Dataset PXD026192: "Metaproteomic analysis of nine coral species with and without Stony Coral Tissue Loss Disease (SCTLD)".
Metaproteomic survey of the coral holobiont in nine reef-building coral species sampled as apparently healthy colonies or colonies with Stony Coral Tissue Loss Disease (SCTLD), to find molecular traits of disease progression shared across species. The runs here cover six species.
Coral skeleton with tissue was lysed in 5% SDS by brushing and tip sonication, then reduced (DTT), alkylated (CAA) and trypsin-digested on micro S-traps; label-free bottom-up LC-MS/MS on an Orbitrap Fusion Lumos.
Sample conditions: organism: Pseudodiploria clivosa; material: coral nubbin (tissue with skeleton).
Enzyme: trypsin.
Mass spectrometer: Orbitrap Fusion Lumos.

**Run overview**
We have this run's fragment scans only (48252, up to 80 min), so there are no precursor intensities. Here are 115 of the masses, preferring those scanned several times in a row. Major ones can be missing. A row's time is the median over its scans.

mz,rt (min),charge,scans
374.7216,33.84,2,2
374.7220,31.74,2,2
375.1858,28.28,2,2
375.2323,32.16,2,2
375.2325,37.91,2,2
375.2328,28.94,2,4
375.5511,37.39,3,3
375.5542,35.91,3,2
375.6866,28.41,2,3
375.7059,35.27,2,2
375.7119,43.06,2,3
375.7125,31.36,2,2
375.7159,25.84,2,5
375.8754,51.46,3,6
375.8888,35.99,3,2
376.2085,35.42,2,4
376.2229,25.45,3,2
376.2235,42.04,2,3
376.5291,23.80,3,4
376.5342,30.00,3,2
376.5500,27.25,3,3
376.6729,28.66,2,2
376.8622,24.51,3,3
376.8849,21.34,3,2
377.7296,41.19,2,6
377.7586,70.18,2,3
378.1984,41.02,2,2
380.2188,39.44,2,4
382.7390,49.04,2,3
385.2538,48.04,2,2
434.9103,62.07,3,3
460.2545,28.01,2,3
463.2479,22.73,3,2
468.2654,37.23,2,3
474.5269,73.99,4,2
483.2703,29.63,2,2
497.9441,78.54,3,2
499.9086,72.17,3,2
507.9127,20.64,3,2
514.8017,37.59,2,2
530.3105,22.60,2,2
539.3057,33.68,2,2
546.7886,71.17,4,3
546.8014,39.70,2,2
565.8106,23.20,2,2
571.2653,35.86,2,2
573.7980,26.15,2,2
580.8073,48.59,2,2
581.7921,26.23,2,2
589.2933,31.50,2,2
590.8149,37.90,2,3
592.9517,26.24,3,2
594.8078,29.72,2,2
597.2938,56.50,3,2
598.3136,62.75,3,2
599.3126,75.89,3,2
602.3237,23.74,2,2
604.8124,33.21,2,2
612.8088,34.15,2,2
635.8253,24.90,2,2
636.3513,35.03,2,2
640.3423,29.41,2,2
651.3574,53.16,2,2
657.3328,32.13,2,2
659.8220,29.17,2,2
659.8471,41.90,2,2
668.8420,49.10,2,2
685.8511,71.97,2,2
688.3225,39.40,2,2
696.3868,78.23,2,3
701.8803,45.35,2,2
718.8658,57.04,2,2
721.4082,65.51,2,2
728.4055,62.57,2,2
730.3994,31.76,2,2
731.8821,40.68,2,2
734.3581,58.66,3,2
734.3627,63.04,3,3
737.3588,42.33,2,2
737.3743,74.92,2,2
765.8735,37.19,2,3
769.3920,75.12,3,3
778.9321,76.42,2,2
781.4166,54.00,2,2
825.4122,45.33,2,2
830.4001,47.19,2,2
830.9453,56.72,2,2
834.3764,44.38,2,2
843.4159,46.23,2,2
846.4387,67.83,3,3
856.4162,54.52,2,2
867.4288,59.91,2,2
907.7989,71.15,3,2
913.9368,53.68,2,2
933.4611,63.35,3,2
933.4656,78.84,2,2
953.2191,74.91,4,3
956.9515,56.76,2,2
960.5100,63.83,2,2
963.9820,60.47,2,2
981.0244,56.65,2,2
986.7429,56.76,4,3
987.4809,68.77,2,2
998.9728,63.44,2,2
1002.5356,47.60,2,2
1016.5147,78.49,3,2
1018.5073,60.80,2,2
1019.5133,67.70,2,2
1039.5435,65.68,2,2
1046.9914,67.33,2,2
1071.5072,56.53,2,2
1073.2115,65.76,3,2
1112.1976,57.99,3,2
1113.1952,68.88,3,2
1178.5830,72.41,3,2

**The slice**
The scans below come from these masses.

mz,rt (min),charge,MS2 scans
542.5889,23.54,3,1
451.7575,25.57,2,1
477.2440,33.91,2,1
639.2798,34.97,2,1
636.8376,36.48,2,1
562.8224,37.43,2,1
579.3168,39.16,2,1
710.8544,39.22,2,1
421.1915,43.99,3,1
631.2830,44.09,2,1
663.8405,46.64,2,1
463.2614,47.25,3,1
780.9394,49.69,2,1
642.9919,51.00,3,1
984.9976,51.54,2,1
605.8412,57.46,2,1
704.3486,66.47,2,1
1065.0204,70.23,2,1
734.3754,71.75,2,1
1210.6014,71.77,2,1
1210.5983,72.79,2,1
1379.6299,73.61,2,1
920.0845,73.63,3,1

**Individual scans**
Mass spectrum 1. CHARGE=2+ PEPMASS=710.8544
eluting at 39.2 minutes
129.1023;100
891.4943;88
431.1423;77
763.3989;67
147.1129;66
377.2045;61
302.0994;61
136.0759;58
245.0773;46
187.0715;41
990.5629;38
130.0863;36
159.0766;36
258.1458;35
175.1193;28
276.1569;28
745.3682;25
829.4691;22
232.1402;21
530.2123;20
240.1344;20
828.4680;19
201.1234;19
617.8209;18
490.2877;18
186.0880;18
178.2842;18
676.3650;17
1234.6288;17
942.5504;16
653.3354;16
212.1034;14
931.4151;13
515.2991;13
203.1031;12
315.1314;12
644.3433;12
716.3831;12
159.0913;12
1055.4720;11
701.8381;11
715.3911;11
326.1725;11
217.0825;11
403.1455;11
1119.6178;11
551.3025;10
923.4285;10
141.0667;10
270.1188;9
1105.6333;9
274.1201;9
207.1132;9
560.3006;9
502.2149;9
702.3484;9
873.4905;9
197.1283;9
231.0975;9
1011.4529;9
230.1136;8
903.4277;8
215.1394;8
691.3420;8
Top hit: no reliable match

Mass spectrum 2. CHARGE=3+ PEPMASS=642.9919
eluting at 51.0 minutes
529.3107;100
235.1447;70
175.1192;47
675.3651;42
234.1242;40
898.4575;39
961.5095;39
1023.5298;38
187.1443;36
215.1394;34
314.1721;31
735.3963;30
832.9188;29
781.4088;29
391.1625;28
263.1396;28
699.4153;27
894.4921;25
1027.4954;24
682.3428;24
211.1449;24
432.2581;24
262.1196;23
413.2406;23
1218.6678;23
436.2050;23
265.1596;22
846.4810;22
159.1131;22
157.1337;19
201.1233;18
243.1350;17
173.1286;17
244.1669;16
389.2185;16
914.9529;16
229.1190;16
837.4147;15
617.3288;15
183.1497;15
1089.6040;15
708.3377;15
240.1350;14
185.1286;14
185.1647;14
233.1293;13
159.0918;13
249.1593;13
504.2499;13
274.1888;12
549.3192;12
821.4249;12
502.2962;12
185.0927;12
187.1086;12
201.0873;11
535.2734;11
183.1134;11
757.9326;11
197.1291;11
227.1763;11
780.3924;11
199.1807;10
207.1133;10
Top hit: VYAEDPYKN(deam)FGLPSIGR
Confidence in the match: 0.99
Competing matches: nothing close
Marked peaks: 175.12 is y1 | 432.26 is y4 | 529.31 is y5 | 265.16 is y5++ | 699.42 is y7 | 846.48 is y8 | 961.51 is y9 | 1089.60 is y10 | 675.37 is y12++ | 832.92 is y15++ | 263.14 is b2 | 235.14 is a2 | 389.22 is int(PYK) | 504.25 is int(DPYK) | 708.34 is int(PYKN(deam)FG)

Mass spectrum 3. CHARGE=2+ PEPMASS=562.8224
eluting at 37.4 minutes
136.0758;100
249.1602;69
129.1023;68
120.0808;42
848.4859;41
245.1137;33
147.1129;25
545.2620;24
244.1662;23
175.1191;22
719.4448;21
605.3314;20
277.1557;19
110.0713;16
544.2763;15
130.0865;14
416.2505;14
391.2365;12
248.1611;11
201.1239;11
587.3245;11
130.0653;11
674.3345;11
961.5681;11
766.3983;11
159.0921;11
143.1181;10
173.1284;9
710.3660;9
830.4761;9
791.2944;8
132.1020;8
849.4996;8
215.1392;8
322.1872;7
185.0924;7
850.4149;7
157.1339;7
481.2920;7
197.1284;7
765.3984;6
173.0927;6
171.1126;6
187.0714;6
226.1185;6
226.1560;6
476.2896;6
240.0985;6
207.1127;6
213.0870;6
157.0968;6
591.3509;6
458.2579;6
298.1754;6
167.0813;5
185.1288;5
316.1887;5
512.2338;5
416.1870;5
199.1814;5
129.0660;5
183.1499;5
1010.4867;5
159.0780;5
Top hit: YLESIKFPK
Confidence in the match: 0.99
Competing matches: nothing close
Marked peaks: 147.11 is y1 | 244.17 is y2 | 391.24 is y3 | 719.44 is y6 | 848.49 is y7 | 961.57 is y8 | 481.29 is y8++ | 277.16 is b2 | 129.10 is y1-H2O | 130.09 is y1-NH3 | 226.16 is y2-H2O | 830.48 is y7-H2O | 249.16 is a2 | 173.13 is int(SI-CO) | 201.12 is int(SI) | 476.29 is int(SIKF) | 120.08 is immonium F | 136.08 is immonium Y

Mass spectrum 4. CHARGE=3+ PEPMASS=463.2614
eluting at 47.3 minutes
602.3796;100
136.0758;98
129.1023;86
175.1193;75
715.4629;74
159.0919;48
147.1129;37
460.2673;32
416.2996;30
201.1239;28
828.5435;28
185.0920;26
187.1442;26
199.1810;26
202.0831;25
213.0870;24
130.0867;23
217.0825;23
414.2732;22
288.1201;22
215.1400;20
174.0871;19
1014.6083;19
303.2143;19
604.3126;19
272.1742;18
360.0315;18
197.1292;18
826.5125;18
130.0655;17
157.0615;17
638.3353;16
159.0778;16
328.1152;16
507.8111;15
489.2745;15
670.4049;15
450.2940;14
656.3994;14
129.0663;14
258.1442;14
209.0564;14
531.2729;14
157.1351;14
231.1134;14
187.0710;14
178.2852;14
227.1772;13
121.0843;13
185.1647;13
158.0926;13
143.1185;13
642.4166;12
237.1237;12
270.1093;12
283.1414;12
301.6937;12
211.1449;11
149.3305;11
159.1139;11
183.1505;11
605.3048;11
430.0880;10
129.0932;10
Top hit: NSATDALLWLKR
Confidence in the match: 0.99
Competing matches: nothing close
Marked peaks: 175.12 is y1 | 303.21 is y2 | 416.30 is y3 | 602.38 is y4 | 301.69 is y4++ | 715.46 is y5 | 828.54 is y6 | 450.29 is y7++ | 1014.61 is y8 | 507.81 is y8++ | 202.08 is b2 | 158.09 is y1-NH3 | 174.09 is a2 | 270.11 is int(ATD-H2O) | 288.12 is int(ATD) | 159.09 is immonium W

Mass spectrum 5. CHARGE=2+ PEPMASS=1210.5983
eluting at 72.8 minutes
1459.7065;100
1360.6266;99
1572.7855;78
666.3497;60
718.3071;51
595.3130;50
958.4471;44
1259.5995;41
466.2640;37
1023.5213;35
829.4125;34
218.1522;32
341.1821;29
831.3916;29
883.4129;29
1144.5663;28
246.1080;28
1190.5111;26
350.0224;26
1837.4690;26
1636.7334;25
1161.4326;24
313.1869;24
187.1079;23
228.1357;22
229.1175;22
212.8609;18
Top hit: not identified

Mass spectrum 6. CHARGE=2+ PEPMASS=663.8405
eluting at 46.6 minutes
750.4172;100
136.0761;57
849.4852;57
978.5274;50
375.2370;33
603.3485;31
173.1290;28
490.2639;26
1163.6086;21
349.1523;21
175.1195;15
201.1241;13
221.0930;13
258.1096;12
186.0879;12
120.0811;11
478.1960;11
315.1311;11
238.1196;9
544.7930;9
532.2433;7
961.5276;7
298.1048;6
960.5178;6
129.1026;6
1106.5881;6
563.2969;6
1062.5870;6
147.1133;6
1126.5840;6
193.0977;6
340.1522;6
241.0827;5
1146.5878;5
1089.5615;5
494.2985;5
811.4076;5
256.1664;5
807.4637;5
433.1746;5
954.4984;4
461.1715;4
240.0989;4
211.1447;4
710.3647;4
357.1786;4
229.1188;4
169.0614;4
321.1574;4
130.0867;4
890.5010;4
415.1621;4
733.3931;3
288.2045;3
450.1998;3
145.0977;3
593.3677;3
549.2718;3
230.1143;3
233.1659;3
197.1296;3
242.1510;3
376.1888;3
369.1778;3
Top hit: no reliable match

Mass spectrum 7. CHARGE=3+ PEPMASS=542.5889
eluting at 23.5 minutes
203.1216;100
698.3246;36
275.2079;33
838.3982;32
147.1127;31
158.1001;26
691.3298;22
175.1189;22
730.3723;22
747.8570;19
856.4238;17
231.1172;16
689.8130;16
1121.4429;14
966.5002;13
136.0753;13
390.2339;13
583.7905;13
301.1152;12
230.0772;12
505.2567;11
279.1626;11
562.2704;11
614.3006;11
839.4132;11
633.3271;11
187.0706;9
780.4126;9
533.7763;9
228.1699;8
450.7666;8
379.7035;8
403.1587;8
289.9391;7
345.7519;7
Top hit: MVNDAEKFADDDKK
Confidence in the match: 0.99
Competing matches: nothing close
Marked peaks: 147.11 is y1 | 275.21 is y2 | 390.23 is y3 | 505.26 is y4 | 691.33 is y6 | 838.40 is y7 | 966.50 is y8 | 583.79 is y10++ | 698.32 is y12++ | 747.86 is y13++ | 231.12 is b2 | 689.81 is y12-NH3++ | 203.12 is a2 | 187.07 is int(DA) | 230.08 is int(ND) | 301.12 is int(NDA)

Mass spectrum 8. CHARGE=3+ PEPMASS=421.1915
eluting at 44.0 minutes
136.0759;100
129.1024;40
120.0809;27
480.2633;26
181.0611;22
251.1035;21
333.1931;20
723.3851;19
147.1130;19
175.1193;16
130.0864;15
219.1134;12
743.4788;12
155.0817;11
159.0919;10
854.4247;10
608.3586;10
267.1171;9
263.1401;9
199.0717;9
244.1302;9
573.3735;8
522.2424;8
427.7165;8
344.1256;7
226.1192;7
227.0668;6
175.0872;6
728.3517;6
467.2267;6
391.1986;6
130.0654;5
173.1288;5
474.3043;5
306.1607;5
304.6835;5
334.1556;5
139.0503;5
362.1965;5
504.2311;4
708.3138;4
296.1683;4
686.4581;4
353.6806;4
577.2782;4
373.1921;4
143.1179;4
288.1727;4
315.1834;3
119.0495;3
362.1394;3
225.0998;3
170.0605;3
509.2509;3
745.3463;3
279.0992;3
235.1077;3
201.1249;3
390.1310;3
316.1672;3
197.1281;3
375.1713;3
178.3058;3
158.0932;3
Top hit: DEYMDKFWK
Confidence in the match: 0.99
Competing matches: nothing close
Marked peaks: 147.11 is y1 | 333.19 is y2 | 480.26 is y3 | 608.36 is y4 | 304.68 is y4++ | 723.39 is y5 | 362.20 is y5++ | 854.42 is y6 | 427.72 is y6++ | 509.25 is y7++ | 129.10 is y1-H2O | 130.09 is y1-NH3 | 315.18 is y2-H2O | 316.17 is y2-NH3 | 296.17 is y4-NH3++ | 353.68 is y5-NH3++ | 227.07 is b2-H2O | 390.13 is b3-H2O | 244.13 is int(DK) | 306.16 is int(FW-CO) | 334.16 is int(FW) | 375.17 is int(MDK) | 391.20 is int(DKF) | 522.24 is int(MDKF) | 577.28 is int(DKFW) | 120.08 is immonium F | 136.08 is immonium Y | 159.09 is immonium W

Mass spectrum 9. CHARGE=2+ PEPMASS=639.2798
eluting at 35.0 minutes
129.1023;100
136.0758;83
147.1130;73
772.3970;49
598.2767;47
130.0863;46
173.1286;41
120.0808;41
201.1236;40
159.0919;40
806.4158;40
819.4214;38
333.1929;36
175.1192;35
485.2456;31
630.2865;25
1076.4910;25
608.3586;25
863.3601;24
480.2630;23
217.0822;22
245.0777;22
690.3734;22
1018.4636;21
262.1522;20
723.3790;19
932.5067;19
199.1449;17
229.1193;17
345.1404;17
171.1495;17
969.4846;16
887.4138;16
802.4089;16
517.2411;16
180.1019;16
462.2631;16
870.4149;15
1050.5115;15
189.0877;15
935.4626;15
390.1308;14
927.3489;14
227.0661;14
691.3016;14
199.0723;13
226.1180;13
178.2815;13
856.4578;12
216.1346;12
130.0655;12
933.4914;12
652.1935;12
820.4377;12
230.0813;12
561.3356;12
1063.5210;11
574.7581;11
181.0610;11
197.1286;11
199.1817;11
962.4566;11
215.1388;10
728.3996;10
Compared with scan 8, the neutral mass is about 15.99 Da heavier. Recurring here: that scan's y1, y2, y3, y4 and y5. Moved by the same mass, divided by the ion's charge: that scan's y6 to 870.41, y7++ to 517.24.
Top hit: DEYM(ox)DKFWK
Confidence in the match: 0.80
Competing matches: EDYM(ox)DKFWK, 0.15
Two adjacent residues could be the other way round.
Marked peaks (first sequence): 147.11 is y1 | 333.19 is y2 | 480.26 is y3 | 608.36 is y4 | 723.38 is y5 | 870.41 is y6 | 517.24 is y7++ | 245.08 is b2 | 129.10 is y1-H2O | 130.09 is y1-NH3 | 806.42 is y6-CH4SO | 969.48 is y7-CH4SO | 485.25 is y7-CH4SO++ | 227.07 is b2-H2O | 390.13 is b3-H2O | 652.19 is b5-H2O | 927.35 is b7-H2O | 217.08 is a2 | 120.08 is immonium F | 136.08 is immonium Y | 159.09 is immonium W

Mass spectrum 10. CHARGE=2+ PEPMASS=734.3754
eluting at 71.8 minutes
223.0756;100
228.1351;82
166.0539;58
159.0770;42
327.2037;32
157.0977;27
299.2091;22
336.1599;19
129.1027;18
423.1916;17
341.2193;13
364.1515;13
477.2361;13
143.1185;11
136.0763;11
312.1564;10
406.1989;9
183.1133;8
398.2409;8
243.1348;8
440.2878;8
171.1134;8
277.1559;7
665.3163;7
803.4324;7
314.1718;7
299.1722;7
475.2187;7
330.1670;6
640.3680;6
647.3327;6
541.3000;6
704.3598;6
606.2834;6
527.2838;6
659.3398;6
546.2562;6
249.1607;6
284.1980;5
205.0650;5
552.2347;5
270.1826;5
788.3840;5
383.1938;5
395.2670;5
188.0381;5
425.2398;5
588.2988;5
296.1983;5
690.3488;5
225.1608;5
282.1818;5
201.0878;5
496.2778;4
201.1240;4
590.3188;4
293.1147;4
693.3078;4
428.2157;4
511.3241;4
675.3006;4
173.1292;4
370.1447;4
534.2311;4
Top hit: no confident match

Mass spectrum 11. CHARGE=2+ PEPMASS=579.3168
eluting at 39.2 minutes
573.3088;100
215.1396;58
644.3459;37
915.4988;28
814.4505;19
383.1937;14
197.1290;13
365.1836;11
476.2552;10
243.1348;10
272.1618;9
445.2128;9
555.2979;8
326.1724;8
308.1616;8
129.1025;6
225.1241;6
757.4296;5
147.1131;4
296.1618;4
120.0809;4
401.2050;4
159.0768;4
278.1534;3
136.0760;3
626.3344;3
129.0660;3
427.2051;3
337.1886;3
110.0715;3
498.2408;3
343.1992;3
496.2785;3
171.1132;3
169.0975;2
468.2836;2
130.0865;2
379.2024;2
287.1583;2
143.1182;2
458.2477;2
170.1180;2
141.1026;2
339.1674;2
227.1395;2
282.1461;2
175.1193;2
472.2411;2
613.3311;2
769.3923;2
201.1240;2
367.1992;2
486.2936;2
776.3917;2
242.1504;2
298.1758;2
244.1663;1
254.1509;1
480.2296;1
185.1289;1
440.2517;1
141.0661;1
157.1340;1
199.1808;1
Top hit: EIASLAPPTMK
Confidence in the match: 0.99
Competing matches: nothing close
Marked peaks: 147.11 is y1 | 278.15 is y2 | 379.20 is y3 | 476.26 is y4 | 573.31 is y5 | 287.16 is y5++ | 644.35 is y6 | 757.43 is y7 | 915.50 is y9 | 243.13 is b2 | 401.21 is b4 | 129.10 is y1-H2O | 130.09 is y1-NH3 | 458.25 is y4-H2O | 555.30 is y5-H2O | 626.33 is y6-H2O | 225.12 is b2-H2O | 296.16 is b3-H2O | 383.19 is b4-H2O | 496.28 is b5-H2O | 215.14 is a2 | 141.07 is int(AS-H2O) | 141.10 is int(AP-CO) | 157.13 is int(IA-CO) | 159.08 is int(AS) | 169.10 is int(AP) | 185.13 is int(IA) | 201.12 is int(SL) | 254.15 is int(IAS-H2O) | 272.16 is int(IAS) | 343.20 is int(ASLA) | 367.20 is int(APPT) | 427.21 is int(PPTM)

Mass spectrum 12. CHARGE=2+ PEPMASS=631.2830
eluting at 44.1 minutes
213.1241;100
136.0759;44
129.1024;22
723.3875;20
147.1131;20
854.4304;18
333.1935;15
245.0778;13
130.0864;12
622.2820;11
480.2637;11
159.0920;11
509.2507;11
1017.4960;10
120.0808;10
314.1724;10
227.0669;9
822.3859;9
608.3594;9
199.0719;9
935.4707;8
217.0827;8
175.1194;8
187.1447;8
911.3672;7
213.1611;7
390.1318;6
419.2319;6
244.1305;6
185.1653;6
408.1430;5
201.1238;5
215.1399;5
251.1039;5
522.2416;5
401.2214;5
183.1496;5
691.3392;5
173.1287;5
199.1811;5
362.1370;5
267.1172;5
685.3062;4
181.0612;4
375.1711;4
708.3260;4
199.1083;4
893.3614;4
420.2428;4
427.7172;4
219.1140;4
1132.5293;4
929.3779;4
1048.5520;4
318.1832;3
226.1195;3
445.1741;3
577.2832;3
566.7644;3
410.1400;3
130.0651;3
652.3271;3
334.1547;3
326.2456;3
The same neutral mass as scan 8, at another charge and at about the same time. The peaks in common include that scan's y1, y2, y3, y4, y5, y6, y6++ and y7++.
Top hit: DEYMDKFWK
Confidence in the match: 0.98
Competing matches: nothing close
Marked peaks: 147.11 is y1 | 333.19 is y2 | 480.26 is y3 | 608.36 is y4 | 723.39 is y5 | 854.43 is y6 | 427.72 is y6++ | 1017.50 is y7 | 509.25 is y7++ | 245.08 is b2 | 408.14 is b3 | 929.38 is b7 | 129.10 is y1-H2O | 130.09 is y1-NH3 | 227.07 is b2-H2O | 390.13 is b3-H2O | 911.37 is b7-H2O | 217.08 is a2 | 622.28 is prec-H2O++ | 244.13 is int(DK) | 334.15 is int(FW) | 375.17 is int(MDK) | 410.14 is int(YMD) | 522.24 is int(MDKF) | 577.28 is int(DKFW) | 120.08 is immonium F | 136.08 is immonium Y | 159.09 is immonium W

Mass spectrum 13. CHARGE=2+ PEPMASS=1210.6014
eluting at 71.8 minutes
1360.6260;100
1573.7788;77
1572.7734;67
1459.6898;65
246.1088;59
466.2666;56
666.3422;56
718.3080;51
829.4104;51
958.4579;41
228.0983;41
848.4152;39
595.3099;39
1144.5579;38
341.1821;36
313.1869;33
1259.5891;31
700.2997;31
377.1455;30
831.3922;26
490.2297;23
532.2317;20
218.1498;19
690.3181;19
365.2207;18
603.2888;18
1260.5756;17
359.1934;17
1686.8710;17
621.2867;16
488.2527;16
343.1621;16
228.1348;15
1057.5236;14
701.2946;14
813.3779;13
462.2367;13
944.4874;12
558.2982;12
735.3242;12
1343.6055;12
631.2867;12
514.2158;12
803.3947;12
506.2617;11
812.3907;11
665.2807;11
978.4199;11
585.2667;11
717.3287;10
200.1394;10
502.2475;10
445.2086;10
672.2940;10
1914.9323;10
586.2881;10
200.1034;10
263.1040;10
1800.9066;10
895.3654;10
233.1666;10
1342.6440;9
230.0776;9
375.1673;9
Top hit: unidentified

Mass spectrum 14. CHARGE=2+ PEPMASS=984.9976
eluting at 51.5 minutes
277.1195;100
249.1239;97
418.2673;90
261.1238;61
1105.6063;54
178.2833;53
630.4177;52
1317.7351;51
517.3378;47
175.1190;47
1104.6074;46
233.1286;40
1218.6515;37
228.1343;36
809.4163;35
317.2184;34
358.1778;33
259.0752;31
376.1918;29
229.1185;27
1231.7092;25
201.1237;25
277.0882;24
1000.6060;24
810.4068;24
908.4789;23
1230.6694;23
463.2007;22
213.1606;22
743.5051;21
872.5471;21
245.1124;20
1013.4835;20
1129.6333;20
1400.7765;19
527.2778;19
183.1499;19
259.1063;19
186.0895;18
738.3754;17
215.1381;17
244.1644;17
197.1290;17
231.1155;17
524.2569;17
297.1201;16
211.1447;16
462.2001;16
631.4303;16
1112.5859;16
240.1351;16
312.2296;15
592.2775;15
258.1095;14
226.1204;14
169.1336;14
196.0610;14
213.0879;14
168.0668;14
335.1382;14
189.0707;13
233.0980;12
Top hit: EFVEM(ox)STEQEILVTGIK
Confidence in the match: 0.99
Competing matches: nothing close
Marked peaks: 317.22 is y3 | 418.27 is y4 | 517.34 is y5 | 630.42 is y6 | 743.51 is y7 | 872.55 is y8 | 1000.61 is y9 | 1129.63 is y10 | 1317.74 is y12 | 277.12 is b2 | 376.19 is b3 | 259.11 is b2-H2O | 358.18 is b3-H2O | 249.12 is a2

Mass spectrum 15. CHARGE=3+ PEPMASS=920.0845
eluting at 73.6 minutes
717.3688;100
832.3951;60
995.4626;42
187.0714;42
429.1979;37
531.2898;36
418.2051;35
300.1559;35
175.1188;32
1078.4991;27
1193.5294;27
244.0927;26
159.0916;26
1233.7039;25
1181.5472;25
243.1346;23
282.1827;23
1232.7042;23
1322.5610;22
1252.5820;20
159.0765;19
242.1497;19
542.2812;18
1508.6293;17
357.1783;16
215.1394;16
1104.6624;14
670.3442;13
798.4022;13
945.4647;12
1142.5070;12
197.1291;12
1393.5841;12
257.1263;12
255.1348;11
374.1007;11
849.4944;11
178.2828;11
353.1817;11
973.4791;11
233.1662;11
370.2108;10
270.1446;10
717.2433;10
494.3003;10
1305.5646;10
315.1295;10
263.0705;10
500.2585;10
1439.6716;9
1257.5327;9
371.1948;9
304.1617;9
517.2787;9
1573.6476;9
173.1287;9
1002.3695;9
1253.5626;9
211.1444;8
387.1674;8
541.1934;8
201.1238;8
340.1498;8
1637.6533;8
Top hit: DALQ(deam)LQQFIQDSEDMYDWLNER
Confidence in the match: 0.99
Competing matches: nothing close
Marked peaks: 175.12 is y1 | 304.16 is y2 | 418.21 is y3 | 531.29 is y4 | 717.37 is y5 | 832.40 is y6 | 995.46 is y7 | 187.07 is b2 | 300.16 is b3 | 429.20 is b4 | 542.28 is b5 | 670.34 is b6 | 798.40 is b7 | 945.46 is b8 | 159.08 is a2 | 215.14 is int(LQ(deam)-CO) | 242.15 is int(LQ) | 243.13 is int(LQ(deam)) | 244.09 is int(QD) | 257.13 is int(QQ) | 357.18 is int(IQD) | 370.21 is int(LQQ) | 371.19 is int(Q(deam)LQ) | 517.28 is int(LQQF) | 159.09 is immonium W

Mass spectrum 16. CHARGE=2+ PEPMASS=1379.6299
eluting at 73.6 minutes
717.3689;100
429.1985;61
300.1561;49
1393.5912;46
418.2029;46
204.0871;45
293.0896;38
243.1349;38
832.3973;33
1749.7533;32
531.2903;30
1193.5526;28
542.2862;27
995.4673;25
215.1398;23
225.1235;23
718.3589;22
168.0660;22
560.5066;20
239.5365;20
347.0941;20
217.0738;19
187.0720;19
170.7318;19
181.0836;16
Same neutral mass as scan 15, in a different charge state and at about the same time. Shared peaks include scan 15's b3, b4, b5, y3, y4, y5, y6 and y7.
Top hit: DALQ(deam)LQQFIQDSEDMYDWLNER
Confidence in the match: 0.90
Competing matches: nothing close
Marked peaks: 418.20 is y3 | 531.29 is y4 | 717.37 is y5 | 832.40 is y6 | 995.47 is y7 | 187.07 is b2 | 300.16 is b3 | 429.20 is b4 | 542.29 is b5 | 215.14 is int(LQ(deam)-CO) | 243.13 is int(LQ(deam))

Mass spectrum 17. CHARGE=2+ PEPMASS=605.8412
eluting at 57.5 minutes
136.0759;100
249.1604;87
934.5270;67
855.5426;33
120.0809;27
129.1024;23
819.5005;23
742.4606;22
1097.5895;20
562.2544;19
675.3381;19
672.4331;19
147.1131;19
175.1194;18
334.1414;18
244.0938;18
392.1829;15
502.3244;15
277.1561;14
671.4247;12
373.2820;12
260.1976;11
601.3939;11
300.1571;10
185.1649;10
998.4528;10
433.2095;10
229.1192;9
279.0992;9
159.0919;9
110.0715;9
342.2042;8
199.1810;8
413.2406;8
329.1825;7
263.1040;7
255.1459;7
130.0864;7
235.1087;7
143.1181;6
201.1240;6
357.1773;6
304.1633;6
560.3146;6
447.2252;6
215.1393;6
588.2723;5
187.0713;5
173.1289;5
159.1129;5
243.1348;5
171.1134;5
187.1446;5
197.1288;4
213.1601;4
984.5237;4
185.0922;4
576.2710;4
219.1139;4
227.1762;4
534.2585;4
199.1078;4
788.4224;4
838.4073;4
Top hit: no confident match

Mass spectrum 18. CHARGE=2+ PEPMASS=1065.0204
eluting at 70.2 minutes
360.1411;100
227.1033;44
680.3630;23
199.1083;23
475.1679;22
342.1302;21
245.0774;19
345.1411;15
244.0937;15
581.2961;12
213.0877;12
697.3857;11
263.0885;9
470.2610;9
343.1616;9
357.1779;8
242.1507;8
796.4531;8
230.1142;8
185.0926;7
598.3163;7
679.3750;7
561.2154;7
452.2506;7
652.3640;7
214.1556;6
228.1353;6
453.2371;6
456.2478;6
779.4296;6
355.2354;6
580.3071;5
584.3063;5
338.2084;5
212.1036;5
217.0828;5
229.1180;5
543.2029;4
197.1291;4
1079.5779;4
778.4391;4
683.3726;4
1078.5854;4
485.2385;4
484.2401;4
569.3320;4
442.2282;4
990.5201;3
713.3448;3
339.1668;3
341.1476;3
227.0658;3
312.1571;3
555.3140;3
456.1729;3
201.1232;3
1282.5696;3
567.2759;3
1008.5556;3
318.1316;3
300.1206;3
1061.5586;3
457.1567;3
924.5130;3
Top hit: QLIDQVVQTALSETQDPED
Confidence in the match: 0.99
Competing matches: nothing close
Marked peaks: 263.09 is y2 | 360.14 is y3 | 475.17 is y4 | 242.15 is b2 | 355.24 is b3 | 470.26 is b4 | 598.32 is b5 | 697.39 is b6 | 796.45 is b7 | 924.51 is b8 | 245.08 is y2-H2O | 342.13 is y3-H2O | 457.16 is y4-H2O | 338.21 is b3-NH3 | 452.25 is b4-H2O | 453.24 is b4-NH3 | 580.31 is b5-H2O | 581.30 is b5-NH3 | 679.38 is b6-H2O | 680.36 is b6-NH3 | 778.44 is b7-H2O | 779.43 is b7-NH3 | 1008.56 is b9-NH3 | 1078.59 is b10-H2O | 1079.58 is b10-NH3 | 214.16 is a2 | 185.09 is int(DP-CO) | 199.11 is int(PE-CO) | 201.12 is int(LS) | 212.10 is int(QT-H2O) | 213.09 is int(DP) | 217.08 is int(SE) | 227.10 is int(PE) | 228.14 is int(QV) | 229.12 is int(ID) | 230.11 is int(QT) | 244.09 is int(DQ) | 300.12 is int(SET-H2O) | 318.13 is int(SET) | 341.15 is int(QDP) | 343.16 is int(DQV) | 345.14 is int(TQD) | 357.18 is int(IDQ) | 442.23 is int(DQVV) | 456.25 is int(IDQV)

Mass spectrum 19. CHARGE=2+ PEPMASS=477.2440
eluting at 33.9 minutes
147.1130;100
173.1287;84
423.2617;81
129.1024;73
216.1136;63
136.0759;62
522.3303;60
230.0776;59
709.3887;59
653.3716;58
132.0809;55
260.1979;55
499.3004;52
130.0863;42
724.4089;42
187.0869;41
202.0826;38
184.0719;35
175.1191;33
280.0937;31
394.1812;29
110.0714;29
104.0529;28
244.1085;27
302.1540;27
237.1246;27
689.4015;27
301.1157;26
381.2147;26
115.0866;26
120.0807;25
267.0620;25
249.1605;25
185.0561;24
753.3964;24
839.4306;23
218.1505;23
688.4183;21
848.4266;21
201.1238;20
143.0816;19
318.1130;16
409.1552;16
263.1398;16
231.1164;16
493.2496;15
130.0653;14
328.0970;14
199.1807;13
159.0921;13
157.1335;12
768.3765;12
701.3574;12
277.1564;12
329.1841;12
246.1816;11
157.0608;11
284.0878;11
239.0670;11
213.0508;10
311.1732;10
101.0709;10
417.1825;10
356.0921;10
Top hit: NDAMVYLK
Confidence in the match: 0.99
Competing matches: nothing close
Marked peaks: 147.11 is y1 | 260.20 is y2 | 423.26 is y3 | 522.33 is y4 | 653.37 is y5 | 724.41 is y6 | 839.43 is y7 | 230.08 is b2 | 301.12 is b3 | 129.10 is y1-H2O | 130.09 is y1-NH3 | 213.05 is b2-NH3 | 284.09 is b3-NH3 | 202.08 is a2 | 302.15 is int(AMV) | 318.11 is int(DAM) | 394.18 is int(MVY) | 417.18 is int(DAMV) | 104.05 is immonium M | 136.08 is immonium Y

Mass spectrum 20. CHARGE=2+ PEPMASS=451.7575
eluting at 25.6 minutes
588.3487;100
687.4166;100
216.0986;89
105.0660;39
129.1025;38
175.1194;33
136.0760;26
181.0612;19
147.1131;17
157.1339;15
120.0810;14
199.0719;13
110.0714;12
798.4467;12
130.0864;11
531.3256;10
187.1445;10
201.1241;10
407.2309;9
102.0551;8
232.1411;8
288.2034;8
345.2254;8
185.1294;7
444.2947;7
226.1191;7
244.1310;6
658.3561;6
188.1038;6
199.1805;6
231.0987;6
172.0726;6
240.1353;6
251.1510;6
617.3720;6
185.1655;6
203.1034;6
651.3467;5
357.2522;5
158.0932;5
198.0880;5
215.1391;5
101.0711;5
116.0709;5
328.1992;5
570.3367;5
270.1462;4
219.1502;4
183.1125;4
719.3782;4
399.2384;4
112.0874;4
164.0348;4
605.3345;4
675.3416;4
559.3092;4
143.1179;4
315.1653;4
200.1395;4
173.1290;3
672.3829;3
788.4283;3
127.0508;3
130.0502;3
Top hit: SQVGSVIGR
Confidence in the match: 0.99
Competing matches: nothing close
Marked peaks: 175.12 is y1 | 232.14 is y2 | 345.23 is y3 | 444.29 is y4 | 531.33 is y5 | 588.35 is y6 | 687.42 is y7 | 216.10 is b2 | 315.17 is b3 | 158.09 is y1-NH3 | 328.20 is y3-NH3 | 570.34 is y6-H2O | 798.45 is y8-NH3 | 399.24 is y8-H2O++ | 198.09 is b2-H2O | 199.07 is b2-NH3 | 188.10 is a2 | 226.12 is int(VGS-H2O) | 244.13 is int(VGS) | 101.07 is immonium Q | 112.09 is immonium R-NH3

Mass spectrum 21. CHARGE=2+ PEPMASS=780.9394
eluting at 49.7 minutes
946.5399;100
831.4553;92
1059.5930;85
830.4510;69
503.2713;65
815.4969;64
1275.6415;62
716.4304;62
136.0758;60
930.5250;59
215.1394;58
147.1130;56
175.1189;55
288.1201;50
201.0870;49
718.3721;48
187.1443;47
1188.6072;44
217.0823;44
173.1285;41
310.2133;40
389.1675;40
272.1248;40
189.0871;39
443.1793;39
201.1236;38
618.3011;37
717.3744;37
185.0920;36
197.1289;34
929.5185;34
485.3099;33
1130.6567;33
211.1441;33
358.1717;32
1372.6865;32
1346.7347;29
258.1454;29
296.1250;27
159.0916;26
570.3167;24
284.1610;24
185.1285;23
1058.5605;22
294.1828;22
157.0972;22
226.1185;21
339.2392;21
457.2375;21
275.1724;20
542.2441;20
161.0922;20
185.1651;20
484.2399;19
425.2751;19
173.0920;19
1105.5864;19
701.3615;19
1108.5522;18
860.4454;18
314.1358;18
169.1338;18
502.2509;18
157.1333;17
Top hit: ITSEALMVTQQLVK
Confidence in the match: 0.99
Competing matches: nothing close
Marked peaks: 147.11 is y1 | 716.43 is y6 | 815.50 is y7 | 946.54 is y8 | 1130.66 is y10 | 1346.73 is y12 | 215.14 is b2 | 502.25 is b5 | 929.52 is y8-NH3 | 197.13 is b2-H2O | 284.16 is b3-H2O | 484.24 is b5-H2O | 187.14 is a2 | 288.12 is int(SEA) | 358.17 is int(TQQ) | 389.17 is int(TSEA) | 457.24 is int(VTQQ)

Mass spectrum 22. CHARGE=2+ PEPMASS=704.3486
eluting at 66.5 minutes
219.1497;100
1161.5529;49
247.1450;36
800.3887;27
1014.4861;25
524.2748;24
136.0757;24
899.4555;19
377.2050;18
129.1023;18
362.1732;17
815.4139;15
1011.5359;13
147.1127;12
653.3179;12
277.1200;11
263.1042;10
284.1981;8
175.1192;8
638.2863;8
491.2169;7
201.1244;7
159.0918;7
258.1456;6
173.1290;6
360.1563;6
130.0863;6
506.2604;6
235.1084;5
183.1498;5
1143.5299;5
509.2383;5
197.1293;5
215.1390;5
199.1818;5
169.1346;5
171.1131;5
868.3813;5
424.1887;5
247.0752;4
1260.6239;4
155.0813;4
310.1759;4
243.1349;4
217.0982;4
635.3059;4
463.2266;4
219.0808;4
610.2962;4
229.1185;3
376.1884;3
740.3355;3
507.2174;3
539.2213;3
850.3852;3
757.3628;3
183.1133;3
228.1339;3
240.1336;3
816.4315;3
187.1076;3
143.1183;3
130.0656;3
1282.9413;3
Top hit: not identified

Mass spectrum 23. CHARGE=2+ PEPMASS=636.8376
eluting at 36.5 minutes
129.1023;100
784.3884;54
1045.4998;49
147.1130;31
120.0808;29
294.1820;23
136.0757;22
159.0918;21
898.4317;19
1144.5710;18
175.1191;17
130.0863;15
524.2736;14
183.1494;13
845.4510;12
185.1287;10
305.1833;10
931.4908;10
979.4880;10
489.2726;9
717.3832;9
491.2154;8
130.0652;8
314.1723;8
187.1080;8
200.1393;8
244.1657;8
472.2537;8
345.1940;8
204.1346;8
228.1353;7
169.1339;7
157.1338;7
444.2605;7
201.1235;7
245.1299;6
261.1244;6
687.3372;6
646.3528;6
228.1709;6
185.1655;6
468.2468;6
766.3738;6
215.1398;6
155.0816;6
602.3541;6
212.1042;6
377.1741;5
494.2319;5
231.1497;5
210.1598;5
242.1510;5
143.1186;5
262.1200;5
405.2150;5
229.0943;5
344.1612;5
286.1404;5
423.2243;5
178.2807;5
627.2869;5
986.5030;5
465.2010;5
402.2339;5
Top hit: KVFNPYTEFK
Confidence in the match: 0.99
Competing matches: nothing close
Marked peaks: 147.11 is y1 | 294.18 is y2 | 423.22 is y3 | 524.27 is y4 | 687.34 is y5 | 784.39 is y6 | 898.43 is y7 | 1045.50 is y8 | 1144.57 is y9 | 228.17 is b2 | 979.49 is b8 | 129.10 is y1-H2O | 130.09 is y1-NH3 | 405.22 is y3-H2O | 766.37 is y6-H2O | 210.16 is b2-H2O | 472.25 is b4-NH3 | 212.10 is int(NP) | 261.12 is int(PY) | 262.12 is int(FN) | 491.22 is int(PYTE) | 120.08 is immonium F | 136.08 is immonium Y

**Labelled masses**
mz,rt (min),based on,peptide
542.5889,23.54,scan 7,MVNDAEKFADDDKK
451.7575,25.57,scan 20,SQVGSVIGR
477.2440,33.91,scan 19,NDAMVYLK
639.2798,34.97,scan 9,DEYM(ox)DKFWK (uncertain)
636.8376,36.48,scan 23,KVFNPYTEFK
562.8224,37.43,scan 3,YLESIKFPK
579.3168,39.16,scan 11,EIASLAPPTMK
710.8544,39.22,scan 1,unknown
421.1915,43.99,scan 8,DEYMDKFWK
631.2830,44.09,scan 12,DEYMDKFWK
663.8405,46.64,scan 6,unknown
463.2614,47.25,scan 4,NSATDALLWLKR
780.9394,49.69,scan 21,ITSEALMVTQQLVK
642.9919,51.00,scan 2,VYAEDPYKN(deam)FGLPSIGR
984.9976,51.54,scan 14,EFVEM(ox)STEQEILVTGIK
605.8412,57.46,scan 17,unknown
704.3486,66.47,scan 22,unknown
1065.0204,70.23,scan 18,QLIDQVVQTALSETQDPED
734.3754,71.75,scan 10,unknown
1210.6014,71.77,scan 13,unknown
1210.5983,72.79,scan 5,unknown
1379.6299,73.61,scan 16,DALQ(deam)LQQFIQDSEDMYDWLNER
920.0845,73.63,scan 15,DALQ(deam)LQQFIQDSEDMYDWLNER